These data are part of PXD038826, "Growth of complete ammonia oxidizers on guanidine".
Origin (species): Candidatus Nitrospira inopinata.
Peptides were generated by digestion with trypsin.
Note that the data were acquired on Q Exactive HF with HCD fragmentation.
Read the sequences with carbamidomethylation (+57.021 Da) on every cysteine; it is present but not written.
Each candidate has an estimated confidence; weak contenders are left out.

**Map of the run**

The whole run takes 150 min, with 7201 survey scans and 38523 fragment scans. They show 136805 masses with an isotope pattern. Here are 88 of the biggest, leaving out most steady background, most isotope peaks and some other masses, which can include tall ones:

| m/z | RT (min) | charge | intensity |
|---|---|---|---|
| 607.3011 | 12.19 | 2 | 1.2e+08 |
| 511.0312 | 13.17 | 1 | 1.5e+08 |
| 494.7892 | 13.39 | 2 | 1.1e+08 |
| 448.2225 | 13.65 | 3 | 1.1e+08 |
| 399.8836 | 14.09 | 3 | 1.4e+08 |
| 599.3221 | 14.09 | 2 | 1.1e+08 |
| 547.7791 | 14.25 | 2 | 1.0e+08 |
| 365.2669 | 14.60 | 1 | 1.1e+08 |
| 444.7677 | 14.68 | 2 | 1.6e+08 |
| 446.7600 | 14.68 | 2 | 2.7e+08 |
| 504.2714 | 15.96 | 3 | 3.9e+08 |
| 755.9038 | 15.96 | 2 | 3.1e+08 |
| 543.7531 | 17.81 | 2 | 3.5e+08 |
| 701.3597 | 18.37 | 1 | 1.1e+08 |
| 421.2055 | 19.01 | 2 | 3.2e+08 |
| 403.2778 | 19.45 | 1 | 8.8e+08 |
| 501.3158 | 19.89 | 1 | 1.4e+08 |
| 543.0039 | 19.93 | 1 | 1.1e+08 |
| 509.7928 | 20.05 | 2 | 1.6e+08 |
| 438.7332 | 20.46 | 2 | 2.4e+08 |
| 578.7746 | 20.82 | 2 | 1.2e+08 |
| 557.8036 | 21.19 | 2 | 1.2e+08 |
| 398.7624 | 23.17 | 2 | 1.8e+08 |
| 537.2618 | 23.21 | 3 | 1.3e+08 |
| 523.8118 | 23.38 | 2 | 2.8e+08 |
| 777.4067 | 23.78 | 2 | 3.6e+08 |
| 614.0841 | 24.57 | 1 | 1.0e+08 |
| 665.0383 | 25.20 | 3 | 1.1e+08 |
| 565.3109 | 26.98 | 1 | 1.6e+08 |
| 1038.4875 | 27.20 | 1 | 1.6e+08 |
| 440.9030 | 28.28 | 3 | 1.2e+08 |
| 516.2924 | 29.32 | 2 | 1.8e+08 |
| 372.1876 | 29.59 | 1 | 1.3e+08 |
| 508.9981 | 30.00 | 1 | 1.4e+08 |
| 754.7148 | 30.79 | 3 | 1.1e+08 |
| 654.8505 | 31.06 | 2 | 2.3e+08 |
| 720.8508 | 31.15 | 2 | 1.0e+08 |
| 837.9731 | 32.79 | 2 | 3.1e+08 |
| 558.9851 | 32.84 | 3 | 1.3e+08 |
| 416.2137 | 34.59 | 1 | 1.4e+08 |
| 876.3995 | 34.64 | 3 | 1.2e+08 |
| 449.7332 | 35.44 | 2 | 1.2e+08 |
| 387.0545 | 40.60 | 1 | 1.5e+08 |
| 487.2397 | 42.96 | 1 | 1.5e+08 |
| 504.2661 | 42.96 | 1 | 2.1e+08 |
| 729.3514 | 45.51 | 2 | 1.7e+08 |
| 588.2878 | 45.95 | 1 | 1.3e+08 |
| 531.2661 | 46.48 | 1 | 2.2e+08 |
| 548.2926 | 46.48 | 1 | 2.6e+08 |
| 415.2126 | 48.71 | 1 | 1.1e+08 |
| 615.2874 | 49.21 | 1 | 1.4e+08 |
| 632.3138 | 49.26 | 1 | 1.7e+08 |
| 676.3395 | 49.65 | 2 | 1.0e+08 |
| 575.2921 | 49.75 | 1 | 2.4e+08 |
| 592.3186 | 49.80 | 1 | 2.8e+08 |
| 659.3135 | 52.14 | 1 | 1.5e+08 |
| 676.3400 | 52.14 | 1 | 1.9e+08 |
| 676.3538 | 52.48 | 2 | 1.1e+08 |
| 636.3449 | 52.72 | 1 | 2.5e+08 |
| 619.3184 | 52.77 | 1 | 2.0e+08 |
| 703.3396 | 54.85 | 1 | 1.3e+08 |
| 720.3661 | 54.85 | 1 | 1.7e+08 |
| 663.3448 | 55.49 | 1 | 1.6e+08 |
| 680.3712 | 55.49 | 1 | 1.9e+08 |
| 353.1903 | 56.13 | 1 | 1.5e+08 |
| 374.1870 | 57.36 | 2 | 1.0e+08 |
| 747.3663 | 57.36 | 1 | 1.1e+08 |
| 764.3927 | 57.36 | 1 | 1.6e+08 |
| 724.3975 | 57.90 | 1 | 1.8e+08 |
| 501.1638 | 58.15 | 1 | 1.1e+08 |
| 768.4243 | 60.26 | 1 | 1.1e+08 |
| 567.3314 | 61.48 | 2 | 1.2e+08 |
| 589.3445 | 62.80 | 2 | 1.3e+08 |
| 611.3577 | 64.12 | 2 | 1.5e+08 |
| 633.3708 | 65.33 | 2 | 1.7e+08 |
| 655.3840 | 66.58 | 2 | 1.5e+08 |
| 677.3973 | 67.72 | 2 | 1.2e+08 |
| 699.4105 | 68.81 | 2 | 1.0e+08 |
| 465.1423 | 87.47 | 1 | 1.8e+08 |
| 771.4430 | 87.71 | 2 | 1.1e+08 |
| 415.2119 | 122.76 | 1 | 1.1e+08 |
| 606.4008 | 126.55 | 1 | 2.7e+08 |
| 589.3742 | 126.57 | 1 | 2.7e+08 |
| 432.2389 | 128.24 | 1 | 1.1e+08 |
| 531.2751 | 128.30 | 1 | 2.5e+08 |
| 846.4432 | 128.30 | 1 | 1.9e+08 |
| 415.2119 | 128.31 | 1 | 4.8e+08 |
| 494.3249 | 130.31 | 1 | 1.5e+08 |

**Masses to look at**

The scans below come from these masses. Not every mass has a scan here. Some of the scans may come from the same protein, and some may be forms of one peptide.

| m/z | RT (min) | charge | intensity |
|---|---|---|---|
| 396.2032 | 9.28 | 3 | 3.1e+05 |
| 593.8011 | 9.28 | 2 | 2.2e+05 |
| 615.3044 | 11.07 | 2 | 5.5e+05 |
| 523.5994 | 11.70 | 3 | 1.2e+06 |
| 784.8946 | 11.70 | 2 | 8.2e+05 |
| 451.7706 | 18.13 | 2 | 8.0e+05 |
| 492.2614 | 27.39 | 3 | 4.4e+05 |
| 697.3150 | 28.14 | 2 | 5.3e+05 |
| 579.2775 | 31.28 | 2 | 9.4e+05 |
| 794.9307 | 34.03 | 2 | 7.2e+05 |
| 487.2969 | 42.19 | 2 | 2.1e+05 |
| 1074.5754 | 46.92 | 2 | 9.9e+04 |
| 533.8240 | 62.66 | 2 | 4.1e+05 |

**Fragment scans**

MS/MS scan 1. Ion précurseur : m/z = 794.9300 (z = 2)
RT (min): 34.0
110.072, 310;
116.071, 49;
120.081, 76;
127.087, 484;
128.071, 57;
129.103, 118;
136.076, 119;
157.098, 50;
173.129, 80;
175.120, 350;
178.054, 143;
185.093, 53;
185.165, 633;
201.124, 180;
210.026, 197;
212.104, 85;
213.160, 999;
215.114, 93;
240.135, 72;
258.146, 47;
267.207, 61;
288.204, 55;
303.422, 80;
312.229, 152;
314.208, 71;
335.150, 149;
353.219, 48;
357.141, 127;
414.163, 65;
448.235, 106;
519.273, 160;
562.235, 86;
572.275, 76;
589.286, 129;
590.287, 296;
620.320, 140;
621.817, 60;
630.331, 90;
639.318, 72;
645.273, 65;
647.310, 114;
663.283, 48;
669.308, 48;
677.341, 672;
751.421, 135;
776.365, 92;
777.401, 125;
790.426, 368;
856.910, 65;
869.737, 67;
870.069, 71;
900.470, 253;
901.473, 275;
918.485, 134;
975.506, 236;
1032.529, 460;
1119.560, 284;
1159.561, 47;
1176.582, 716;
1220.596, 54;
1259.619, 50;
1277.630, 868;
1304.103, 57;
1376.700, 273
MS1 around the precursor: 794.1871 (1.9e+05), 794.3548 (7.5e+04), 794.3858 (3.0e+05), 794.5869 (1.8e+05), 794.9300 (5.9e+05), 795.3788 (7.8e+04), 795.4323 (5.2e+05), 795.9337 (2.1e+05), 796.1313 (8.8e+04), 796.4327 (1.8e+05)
Fragment matches:
175.120  y1
335.150  y2
448.235  y3
519.273  y4
620.320  y5
677.341  y6
790.426  y7
918.485  y8
975.506  y9
1032.529  y10
1119.560  y11
1176.582  y12
1277.630  y13
639.318  y13^2+
1376.700  y14
213.160  b2
312.229  b3
900.470  y8-H2O
1159.561  y12-NH3
1259.619  y13-H2O
185.165  a2
173.129  internal VT-CO
201.124  internal VT
240.135  internal VTG-H2O
258.146  internal VTG
314.208  internal LVT
901.473  y8-H2O 13C
Interpretation: VLVTGSGGQLGTALCR
Estimated confidence: firm, 99%

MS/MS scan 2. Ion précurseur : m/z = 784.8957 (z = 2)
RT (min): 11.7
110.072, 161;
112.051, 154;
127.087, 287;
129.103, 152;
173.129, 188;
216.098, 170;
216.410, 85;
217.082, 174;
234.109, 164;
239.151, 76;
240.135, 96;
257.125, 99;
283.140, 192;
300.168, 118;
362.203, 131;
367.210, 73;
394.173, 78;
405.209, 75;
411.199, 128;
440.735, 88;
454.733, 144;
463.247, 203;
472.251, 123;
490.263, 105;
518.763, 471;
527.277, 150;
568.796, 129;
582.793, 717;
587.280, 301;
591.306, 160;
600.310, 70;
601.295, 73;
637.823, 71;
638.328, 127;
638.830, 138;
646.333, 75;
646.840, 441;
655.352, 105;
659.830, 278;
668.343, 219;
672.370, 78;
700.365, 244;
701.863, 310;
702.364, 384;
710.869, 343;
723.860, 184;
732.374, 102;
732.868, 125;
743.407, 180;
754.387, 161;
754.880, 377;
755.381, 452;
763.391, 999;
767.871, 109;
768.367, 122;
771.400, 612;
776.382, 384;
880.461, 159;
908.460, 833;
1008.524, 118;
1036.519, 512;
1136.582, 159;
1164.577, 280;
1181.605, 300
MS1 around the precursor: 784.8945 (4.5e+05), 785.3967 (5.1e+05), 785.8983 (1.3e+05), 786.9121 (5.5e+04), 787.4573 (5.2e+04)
Fragment matches:
234.109  y2
405.209  y3
472.251  b4
587.280  b5
700.365  b6
771.400  b7
908.460  b8
454.733  b8^2+
1036.519  b9
518.763  b9^2+
1164.577  b10
582.793  b10^2+
668.343  b11^2+
732.374  b12^2+
216.098  y2-H2O
217.082  y2-NH3
659.830  b11-NH3^2+
723.860  b12-NH3^2+
173.129  a2
672.370  a6
743.407  a7
880.461  a8
1008.524  a9
1136.582  a10
776.382  precursor-NH3^2+
257.125  internal QQ
300.168  internal QK(carb)
110.072  imm(H)
Interpretation: TVDRDLAHQQK(carb)QS
Estimated confidence: good, 90%

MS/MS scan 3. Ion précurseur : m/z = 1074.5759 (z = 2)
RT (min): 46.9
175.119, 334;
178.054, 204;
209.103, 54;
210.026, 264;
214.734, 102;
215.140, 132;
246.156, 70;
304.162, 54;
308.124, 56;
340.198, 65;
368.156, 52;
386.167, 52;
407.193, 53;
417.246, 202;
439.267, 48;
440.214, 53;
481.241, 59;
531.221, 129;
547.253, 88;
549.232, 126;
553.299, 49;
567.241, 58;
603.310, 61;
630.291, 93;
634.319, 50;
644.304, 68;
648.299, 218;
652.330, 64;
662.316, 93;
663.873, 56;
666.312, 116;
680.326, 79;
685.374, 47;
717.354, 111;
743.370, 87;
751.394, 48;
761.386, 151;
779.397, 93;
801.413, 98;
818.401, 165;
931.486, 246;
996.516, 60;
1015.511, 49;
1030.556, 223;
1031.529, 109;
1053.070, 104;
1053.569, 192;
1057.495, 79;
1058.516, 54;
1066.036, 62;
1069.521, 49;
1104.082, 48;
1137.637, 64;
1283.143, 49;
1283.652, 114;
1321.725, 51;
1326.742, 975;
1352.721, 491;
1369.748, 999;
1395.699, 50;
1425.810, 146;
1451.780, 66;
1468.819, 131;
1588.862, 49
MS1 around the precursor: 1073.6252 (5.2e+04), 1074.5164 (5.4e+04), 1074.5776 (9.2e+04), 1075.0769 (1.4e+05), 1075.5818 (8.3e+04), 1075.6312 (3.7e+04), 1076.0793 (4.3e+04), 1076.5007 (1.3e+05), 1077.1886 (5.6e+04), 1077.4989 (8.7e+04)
Fragment matches:
175.119  y1
304.162  y2
417.246  y3
603.310  y5
717.354  y6
818.401  y7
931.486  y8
1030.556  y9
1369.748  y12
685.374  y12^2+
1468.819  y13
215.140  b2
680.326  b7
779.397  b8
1352.721  y12-NH3
1451.780  y13-NH3
662.316  b7-H2O
761.386  b8-H2O
652.330  a7
308.124  internal GSY
340.198  internal PAK(carb)
407.193  internal GSYV
439.267  internal VPAK(carb)
Interpretation: ITGTGSYVPAK(carb)VLTNADLER
Estimated confidence: good, 90%

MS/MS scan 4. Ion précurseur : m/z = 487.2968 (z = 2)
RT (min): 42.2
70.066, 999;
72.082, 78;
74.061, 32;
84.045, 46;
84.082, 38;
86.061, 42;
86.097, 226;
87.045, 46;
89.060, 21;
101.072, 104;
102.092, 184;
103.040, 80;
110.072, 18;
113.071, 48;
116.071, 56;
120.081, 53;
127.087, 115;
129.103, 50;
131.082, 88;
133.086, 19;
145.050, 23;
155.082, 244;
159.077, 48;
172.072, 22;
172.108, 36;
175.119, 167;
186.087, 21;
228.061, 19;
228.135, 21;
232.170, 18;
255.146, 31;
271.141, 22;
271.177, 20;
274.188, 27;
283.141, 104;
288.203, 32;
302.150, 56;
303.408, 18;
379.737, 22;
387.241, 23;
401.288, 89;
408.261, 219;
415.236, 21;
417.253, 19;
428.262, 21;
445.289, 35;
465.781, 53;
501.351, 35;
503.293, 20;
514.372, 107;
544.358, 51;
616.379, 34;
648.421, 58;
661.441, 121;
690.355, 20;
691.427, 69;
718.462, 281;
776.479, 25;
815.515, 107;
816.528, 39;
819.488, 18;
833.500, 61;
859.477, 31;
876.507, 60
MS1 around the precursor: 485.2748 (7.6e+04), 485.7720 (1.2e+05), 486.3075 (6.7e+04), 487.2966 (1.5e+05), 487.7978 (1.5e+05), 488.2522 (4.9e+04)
Fragment matches:
175.119  y1
288.203  y2
401.288  y3
514.372  y4
661.441  y5
718.462  y6
815.515  y7
408.261  y7^2+
159.077  b2
271.177  y2-NH3
131.082  a2
228.135  a3
127.087  internal PG-CO
155.082  internal PG
302.150  internal PGF
415.236  internal PGFI
70.066  imm(P)
74.061  imm(T)
86.097  imm(L/I)
120.081  imm(F)
Interpretation: GTPGFILLR
Estimated confidence: firm, 99%

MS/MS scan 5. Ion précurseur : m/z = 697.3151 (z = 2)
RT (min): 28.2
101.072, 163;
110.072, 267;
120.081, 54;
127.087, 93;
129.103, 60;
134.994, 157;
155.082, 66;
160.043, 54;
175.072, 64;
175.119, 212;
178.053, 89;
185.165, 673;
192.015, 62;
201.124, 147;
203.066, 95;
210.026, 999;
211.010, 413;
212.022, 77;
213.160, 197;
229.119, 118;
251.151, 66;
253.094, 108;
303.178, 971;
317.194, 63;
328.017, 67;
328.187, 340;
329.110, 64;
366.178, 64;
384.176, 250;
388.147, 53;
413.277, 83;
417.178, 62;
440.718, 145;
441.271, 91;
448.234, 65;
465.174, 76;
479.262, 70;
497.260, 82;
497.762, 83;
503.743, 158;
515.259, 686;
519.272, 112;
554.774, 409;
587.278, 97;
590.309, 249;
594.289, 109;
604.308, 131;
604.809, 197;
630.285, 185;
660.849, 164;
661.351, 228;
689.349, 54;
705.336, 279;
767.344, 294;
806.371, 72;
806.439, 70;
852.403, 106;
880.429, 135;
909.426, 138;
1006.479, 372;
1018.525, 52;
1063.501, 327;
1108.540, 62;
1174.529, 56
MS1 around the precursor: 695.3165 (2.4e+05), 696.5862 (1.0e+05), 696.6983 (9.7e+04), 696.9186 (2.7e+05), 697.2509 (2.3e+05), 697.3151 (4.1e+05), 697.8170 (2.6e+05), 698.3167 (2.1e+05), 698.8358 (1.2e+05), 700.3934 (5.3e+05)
Fragment matches:
175.119  y1
317.194  y3
448.234  y4
519.272  y5
590.309  y6
705.336  y7
852.403  y8
909.426  y9
1006.479  y10
503.743  y10^2+
1063.501  y11
203.066  b2
388.147  b4
1174.529  y12-NH3
587.278  y12-H2O^2+
175.072  a2
417.178  internal PGFD
101.072  imm(Q)
120.081  imm(F)
Interpretation: SDQGPGFDAAMAAR
Estimated confidence: firm, 99%

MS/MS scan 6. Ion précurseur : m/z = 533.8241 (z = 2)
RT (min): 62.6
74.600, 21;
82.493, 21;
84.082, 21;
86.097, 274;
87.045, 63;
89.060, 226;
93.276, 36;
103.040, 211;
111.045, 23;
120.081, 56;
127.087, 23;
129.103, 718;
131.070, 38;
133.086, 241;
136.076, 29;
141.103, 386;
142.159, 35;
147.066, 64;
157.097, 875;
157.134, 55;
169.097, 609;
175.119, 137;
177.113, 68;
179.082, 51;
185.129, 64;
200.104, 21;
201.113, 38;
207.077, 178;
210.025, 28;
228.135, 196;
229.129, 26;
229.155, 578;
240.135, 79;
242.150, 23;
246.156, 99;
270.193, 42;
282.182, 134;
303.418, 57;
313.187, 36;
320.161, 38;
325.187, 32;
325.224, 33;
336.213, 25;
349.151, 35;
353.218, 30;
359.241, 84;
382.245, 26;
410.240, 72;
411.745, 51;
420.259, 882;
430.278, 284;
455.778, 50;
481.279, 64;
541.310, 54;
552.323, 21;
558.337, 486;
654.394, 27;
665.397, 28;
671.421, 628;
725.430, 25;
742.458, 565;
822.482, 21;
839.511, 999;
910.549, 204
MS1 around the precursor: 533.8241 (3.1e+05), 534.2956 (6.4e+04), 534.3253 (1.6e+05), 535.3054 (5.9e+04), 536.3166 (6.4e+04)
Fragment matches:
175.119  y1
246.156  y2
359.241  y3
430.278  y4
558.337  y5
671.421  y6
336.213  y6^2+
742.458  y7
839.511  y8
420.259  y8^2+
910.549  y9
455.778  y9^2+
157.097  b1
228.135  b2
325.187  b3
229.129  y2-NH3
541.310  y5-NH3
654.394  y6-NH3
725.430  y7-NH3
822.482  y8-NH3
411.745  y8-NH3^2+
129.103  a1
141.103  internal AP-CO
157.134  internal AL-CO
169.097  internal AP
185.129  internal AL
200.104  internal QA
240.135  internal APA
242.150  internal LQ
282.182  internal PAL
313.187  internal ALQ
353.218  internal APAL
410.240  internal PALQ
481.279  internal PALQA
86.097  imm(L/I)
Interpretation: (carb)-IAPALQALAR
Estimated confidence: good, 85%
Also possible: another sequence or form (speculative, 15%)

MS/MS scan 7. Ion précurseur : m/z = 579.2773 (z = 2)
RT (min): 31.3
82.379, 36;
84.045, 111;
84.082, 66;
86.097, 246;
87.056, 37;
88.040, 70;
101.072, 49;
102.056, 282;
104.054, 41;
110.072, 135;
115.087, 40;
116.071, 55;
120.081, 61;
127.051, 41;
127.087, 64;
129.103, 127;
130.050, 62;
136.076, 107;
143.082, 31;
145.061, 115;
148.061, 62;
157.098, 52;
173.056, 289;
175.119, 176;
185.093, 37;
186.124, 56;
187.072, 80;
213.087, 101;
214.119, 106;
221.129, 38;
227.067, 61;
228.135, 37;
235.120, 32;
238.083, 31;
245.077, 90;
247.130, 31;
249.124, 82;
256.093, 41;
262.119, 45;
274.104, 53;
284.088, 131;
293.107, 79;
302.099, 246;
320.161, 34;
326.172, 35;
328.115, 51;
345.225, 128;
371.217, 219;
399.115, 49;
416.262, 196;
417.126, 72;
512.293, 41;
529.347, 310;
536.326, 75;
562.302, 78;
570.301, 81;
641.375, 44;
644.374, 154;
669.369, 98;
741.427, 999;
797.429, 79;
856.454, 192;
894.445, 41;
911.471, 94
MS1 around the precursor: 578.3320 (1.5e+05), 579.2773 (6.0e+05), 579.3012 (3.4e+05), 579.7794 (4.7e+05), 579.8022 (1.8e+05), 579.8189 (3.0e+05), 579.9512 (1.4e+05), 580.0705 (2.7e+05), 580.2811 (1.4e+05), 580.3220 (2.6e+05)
Fragment matches:
175.119  y1
345.225  y3
416.262  y4
529.347  y5
644.374  y6
741.427  y7
371.217  y7^2+
856.454  y8
173.056  b2
302.099  b3
417.126  b4
284.088  b3-H2O
399.115  b4-H2O
88.040  a1
145.061  a2
274.104  a3
185.093  internal DP-CO
187.072  internal GE
213.087  internal DP
227.067  internal ED-H2O
245.077  internal ED
326.172  internal PDL
328.115  internal DPD
84.045  imm(E-H2O)
86.097  imm(L/I)
102.056  imm(E)
Interpretation: DGEDPDLAGLR
Estimated confidence: firm, 99%

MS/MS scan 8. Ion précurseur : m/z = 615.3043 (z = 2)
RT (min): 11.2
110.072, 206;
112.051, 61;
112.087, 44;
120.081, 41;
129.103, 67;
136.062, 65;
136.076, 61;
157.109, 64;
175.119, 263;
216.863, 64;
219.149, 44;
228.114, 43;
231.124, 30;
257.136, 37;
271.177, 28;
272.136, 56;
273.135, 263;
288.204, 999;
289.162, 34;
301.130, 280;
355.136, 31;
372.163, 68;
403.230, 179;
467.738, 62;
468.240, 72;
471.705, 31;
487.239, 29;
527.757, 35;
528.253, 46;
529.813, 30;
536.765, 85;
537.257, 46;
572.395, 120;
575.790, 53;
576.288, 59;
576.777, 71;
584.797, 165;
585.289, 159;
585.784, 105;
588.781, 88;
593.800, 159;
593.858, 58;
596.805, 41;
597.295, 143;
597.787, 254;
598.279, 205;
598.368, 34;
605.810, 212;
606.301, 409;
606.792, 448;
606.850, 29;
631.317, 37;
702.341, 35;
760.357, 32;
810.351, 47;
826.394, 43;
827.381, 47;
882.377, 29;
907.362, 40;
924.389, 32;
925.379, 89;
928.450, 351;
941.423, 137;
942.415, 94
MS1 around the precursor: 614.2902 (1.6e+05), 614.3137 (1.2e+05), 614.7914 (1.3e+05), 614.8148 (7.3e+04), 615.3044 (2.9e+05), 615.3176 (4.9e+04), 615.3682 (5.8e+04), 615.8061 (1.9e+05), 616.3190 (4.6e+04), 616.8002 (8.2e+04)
Fragment matches:
175.119  y1
288.204  y2
403.230  y3
702.341  y6
487.239  y8^2+
257.136  b2
372.163  b3
827.381  b7
471.705  b8^2+
157.109  y1-H2O
271.177  y2-NH3
355.136  b3-NH3
810.351  b7-NH3
924.389  b8-H2O
925.379  b8-NH3
606.301  precursor-H2O^2+
606.792  precursor-NH3^2+
272.136  internal RD
112.087  imm(R-NH3)
Interpretation: (carb)-GRDRSPDDLR
Estimated confidence: fair, 70%
Also possible: another sequence or form (speculative, 30%)

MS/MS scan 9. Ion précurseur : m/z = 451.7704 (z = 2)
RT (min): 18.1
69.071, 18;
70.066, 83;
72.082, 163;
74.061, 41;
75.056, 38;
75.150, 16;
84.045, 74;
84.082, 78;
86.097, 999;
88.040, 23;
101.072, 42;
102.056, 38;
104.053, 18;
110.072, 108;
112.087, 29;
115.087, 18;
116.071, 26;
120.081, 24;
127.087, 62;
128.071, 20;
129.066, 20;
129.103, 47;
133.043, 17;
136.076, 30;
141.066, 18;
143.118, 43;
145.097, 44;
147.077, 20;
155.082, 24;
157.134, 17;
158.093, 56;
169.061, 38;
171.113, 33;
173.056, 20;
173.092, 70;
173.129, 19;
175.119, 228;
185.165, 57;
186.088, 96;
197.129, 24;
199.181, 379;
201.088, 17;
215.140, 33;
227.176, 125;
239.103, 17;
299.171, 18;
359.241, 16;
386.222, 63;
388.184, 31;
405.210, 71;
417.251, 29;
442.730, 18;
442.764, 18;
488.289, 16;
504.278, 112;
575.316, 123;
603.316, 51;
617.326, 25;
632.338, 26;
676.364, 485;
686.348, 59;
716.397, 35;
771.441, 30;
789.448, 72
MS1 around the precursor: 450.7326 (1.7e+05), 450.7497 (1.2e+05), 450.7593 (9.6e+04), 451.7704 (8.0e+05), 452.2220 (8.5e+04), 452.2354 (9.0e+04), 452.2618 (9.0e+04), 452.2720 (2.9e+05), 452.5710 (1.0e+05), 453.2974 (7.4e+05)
Fragment matches:
175.119  y1
405.210  y3
504.278  y4
575.316  y5
676.364  y6
789.448  y7
227.176  b2
158.093  y1-NH3
388.184  y3-NH3
771.441  y7-H2O
386.222  y7-H2O^2+
199.181  a2
442.764  precursor-H2O^2+
143.118  internal AV-CO
145.097  internal TA-CO
155.082  internal TA-H2O
171.113  internal AV
173.092  internal TA
197.129  internal LT-H2O
215.140  internal LT
72.082  imm(V)
74.061  imm(T)
84.045  imm(E-H2O)
86.097  imm(L/I)
102.056  imm(E)
112.087  imm(R-NH3)
Interpretation: ILTAVTER
Estimated confidence: firm, 99%

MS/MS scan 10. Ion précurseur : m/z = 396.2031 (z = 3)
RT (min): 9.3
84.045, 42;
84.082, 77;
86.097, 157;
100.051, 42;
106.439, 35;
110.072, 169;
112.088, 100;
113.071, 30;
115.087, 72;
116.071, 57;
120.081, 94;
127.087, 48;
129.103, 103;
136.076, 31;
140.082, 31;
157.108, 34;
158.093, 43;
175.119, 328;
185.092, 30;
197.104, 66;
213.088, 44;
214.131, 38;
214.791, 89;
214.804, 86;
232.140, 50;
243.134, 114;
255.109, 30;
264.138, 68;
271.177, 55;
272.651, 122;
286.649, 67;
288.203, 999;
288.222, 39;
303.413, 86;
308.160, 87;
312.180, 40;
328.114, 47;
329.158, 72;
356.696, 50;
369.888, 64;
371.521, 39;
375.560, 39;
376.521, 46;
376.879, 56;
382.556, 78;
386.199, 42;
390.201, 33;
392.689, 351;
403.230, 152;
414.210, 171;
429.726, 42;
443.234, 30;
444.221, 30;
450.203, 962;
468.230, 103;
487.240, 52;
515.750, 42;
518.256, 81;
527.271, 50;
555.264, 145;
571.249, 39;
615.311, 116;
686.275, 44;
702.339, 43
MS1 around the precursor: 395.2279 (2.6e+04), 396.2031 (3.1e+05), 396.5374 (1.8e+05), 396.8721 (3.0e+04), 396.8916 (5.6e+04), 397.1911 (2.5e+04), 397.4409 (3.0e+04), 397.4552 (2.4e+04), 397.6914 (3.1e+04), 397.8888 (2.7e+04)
Fragment matches:
175.119  y1
288.203  y2
403.230  y3
518.256  y4
615.311  y5
308.160  y5^2+
702.339  y6
429.726  y7^2+
487.240  y8^2+
214.131  b2
329.158  b3
243.134  b4^2+
286.649  b5^2+
392.689  b7^2+
450.203  b8^2+
157.108  y1-H2O
158.093  y1-NH3
271.177  y2-NH3
197.104  b2-NH3
468.230  b4-NH3
555.264  b5-NH3
390.201  precursor-H2O^3+
185.092  internal SP
213.088  internal PD
328.114  internal PDD
86.097  imm(L/I)
112.088  imm(R-NH3)
Interpretation: GRDRSPDDLR
Estimated confidence: firm, 99%

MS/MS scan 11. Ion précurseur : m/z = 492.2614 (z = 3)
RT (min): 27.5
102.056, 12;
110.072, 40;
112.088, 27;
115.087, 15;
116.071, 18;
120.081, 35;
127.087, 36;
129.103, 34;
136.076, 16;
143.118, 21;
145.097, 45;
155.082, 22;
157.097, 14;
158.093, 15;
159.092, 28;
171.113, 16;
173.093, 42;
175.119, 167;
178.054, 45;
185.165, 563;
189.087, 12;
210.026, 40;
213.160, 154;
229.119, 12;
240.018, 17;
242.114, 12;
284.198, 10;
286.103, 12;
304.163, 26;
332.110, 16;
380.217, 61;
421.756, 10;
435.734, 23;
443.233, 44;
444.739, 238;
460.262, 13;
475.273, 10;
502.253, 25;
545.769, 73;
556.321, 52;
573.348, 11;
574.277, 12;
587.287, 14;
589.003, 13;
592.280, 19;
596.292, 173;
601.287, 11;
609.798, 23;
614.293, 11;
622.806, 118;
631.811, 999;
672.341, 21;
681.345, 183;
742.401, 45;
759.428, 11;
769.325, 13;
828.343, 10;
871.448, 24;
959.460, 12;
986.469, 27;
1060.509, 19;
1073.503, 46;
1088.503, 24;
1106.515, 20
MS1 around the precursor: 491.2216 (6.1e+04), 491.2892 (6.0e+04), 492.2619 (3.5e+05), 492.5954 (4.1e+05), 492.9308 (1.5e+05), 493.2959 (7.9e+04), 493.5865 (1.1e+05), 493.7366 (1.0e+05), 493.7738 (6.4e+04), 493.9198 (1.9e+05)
Fragment matches:
175.119  y1
304.163  y2
460.262  y3
573.348  y4
759.428  y5
380.217  y5^2+
444.739  y6^2+
502.253  y7^2+
545.769  y8^2+
596.292  y9^2+
631.811  y10^2+
681.345  y11^2+
213.160  b2
284.198  b3
158.093  y1-NH3
443.233  y3-NH3
556.321  y4-NH3
742.401  y5-NH3
871.448  y6-NH3
435.734  y6-H2O^2+
986.469  y7-NH3
1073.503  y8-NH3
587.287  y9-H2O^2+
622.806  y10-H2O^2+
672.341  y11-H2O^2+
185.165  a2
143.118  internal VA-CO
145.097  internal AT-CO
155.082  internal AT-H2O
171.113  internal VA
173.093  internal AT
189.087  internal TS
332.110  internal SDE
102.056  imm(E)
112.088  imm(R-NH3)
159.092  imm(W)
Interpretation: LVATSDEWIRER
Estimated confidence: firm, 99%

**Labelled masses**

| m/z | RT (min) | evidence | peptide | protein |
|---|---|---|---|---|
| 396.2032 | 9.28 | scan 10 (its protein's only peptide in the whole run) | GRDRSPDDLR | Small-conductance mechanosensitive ion channel (A0A0S4L112) (rests on one peptide) |
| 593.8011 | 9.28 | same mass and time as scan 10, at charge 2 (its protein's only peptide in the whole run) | GRDRSPDDLR | Small-conductance mechanosensitive ion channel (A0A0S4L112) (rests on one peptide) |
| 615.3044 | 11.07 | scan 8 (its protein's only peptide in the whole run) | (carb)-GRDRSPDDLR (uncertain) | Small-conductance mechanosensitive ion channel (A0A0S4L112), if the peptide is right (rests on one peptide) |
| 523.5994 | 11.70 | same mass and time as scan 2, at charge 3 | TVDRDLAHQQK(carb)QS | pncB |
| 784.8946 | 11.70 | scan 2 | TVDRDLAHQQK(carb)QS | pncB |
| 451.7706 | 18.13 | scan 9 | ILTAVTER | fabH |
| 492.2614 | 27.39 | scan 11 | LVATSDEWIRER | fabH |
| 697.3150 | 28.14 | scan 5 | SDQGPGFDAAMAAR | Thioredoxin domain-containing protein (A0A0S4KM27) |
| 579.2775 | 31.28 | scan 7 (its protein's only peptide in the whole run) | DGEDPDLAGLR | Transposase (A0A0S4KL90) (rests on one peptide) |
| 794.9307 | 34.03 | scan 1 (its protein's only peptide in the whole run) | VLVTGSGGQLGTALCR | rfbD (rests on one peptide) |
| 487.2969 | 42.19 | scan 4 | GTPGFILLR | Thioredoxin domain-containing protein (A0A0S4KM27) |
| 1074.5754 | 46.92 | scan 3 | ITGTGSYVPAK(carb)VLTNADLER | fabH |
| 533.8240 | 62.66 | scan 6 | (carb)-IAPALQALAR | pncB |

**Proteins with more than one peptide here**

- Scans 2 and 6: 2 peptides of Nicotinate phosphoribosyltransferase (pncB, A0A0S4KSZ6, Candidatus Nitrospira). These scans cover residues 429-451 of its 451 residues.
- Scans 3, 9 and 11: 3 peptides of Beta-ketoacyl-[acyl-carrier-protein] synthase III (fabH, A0A0S4KSC0, Candidatus Nitrospira). These scans cover residues 5-36 and 259-266 of its 326 residues.
- Scans 4 and 5: 2 peptides of Thioredoxin domain-containing protein (NITINOP_0499, A0A0S4KM27, Candidatus Nitrospira). These scans cover residues 87-100 and 168-176 of its 212 residues.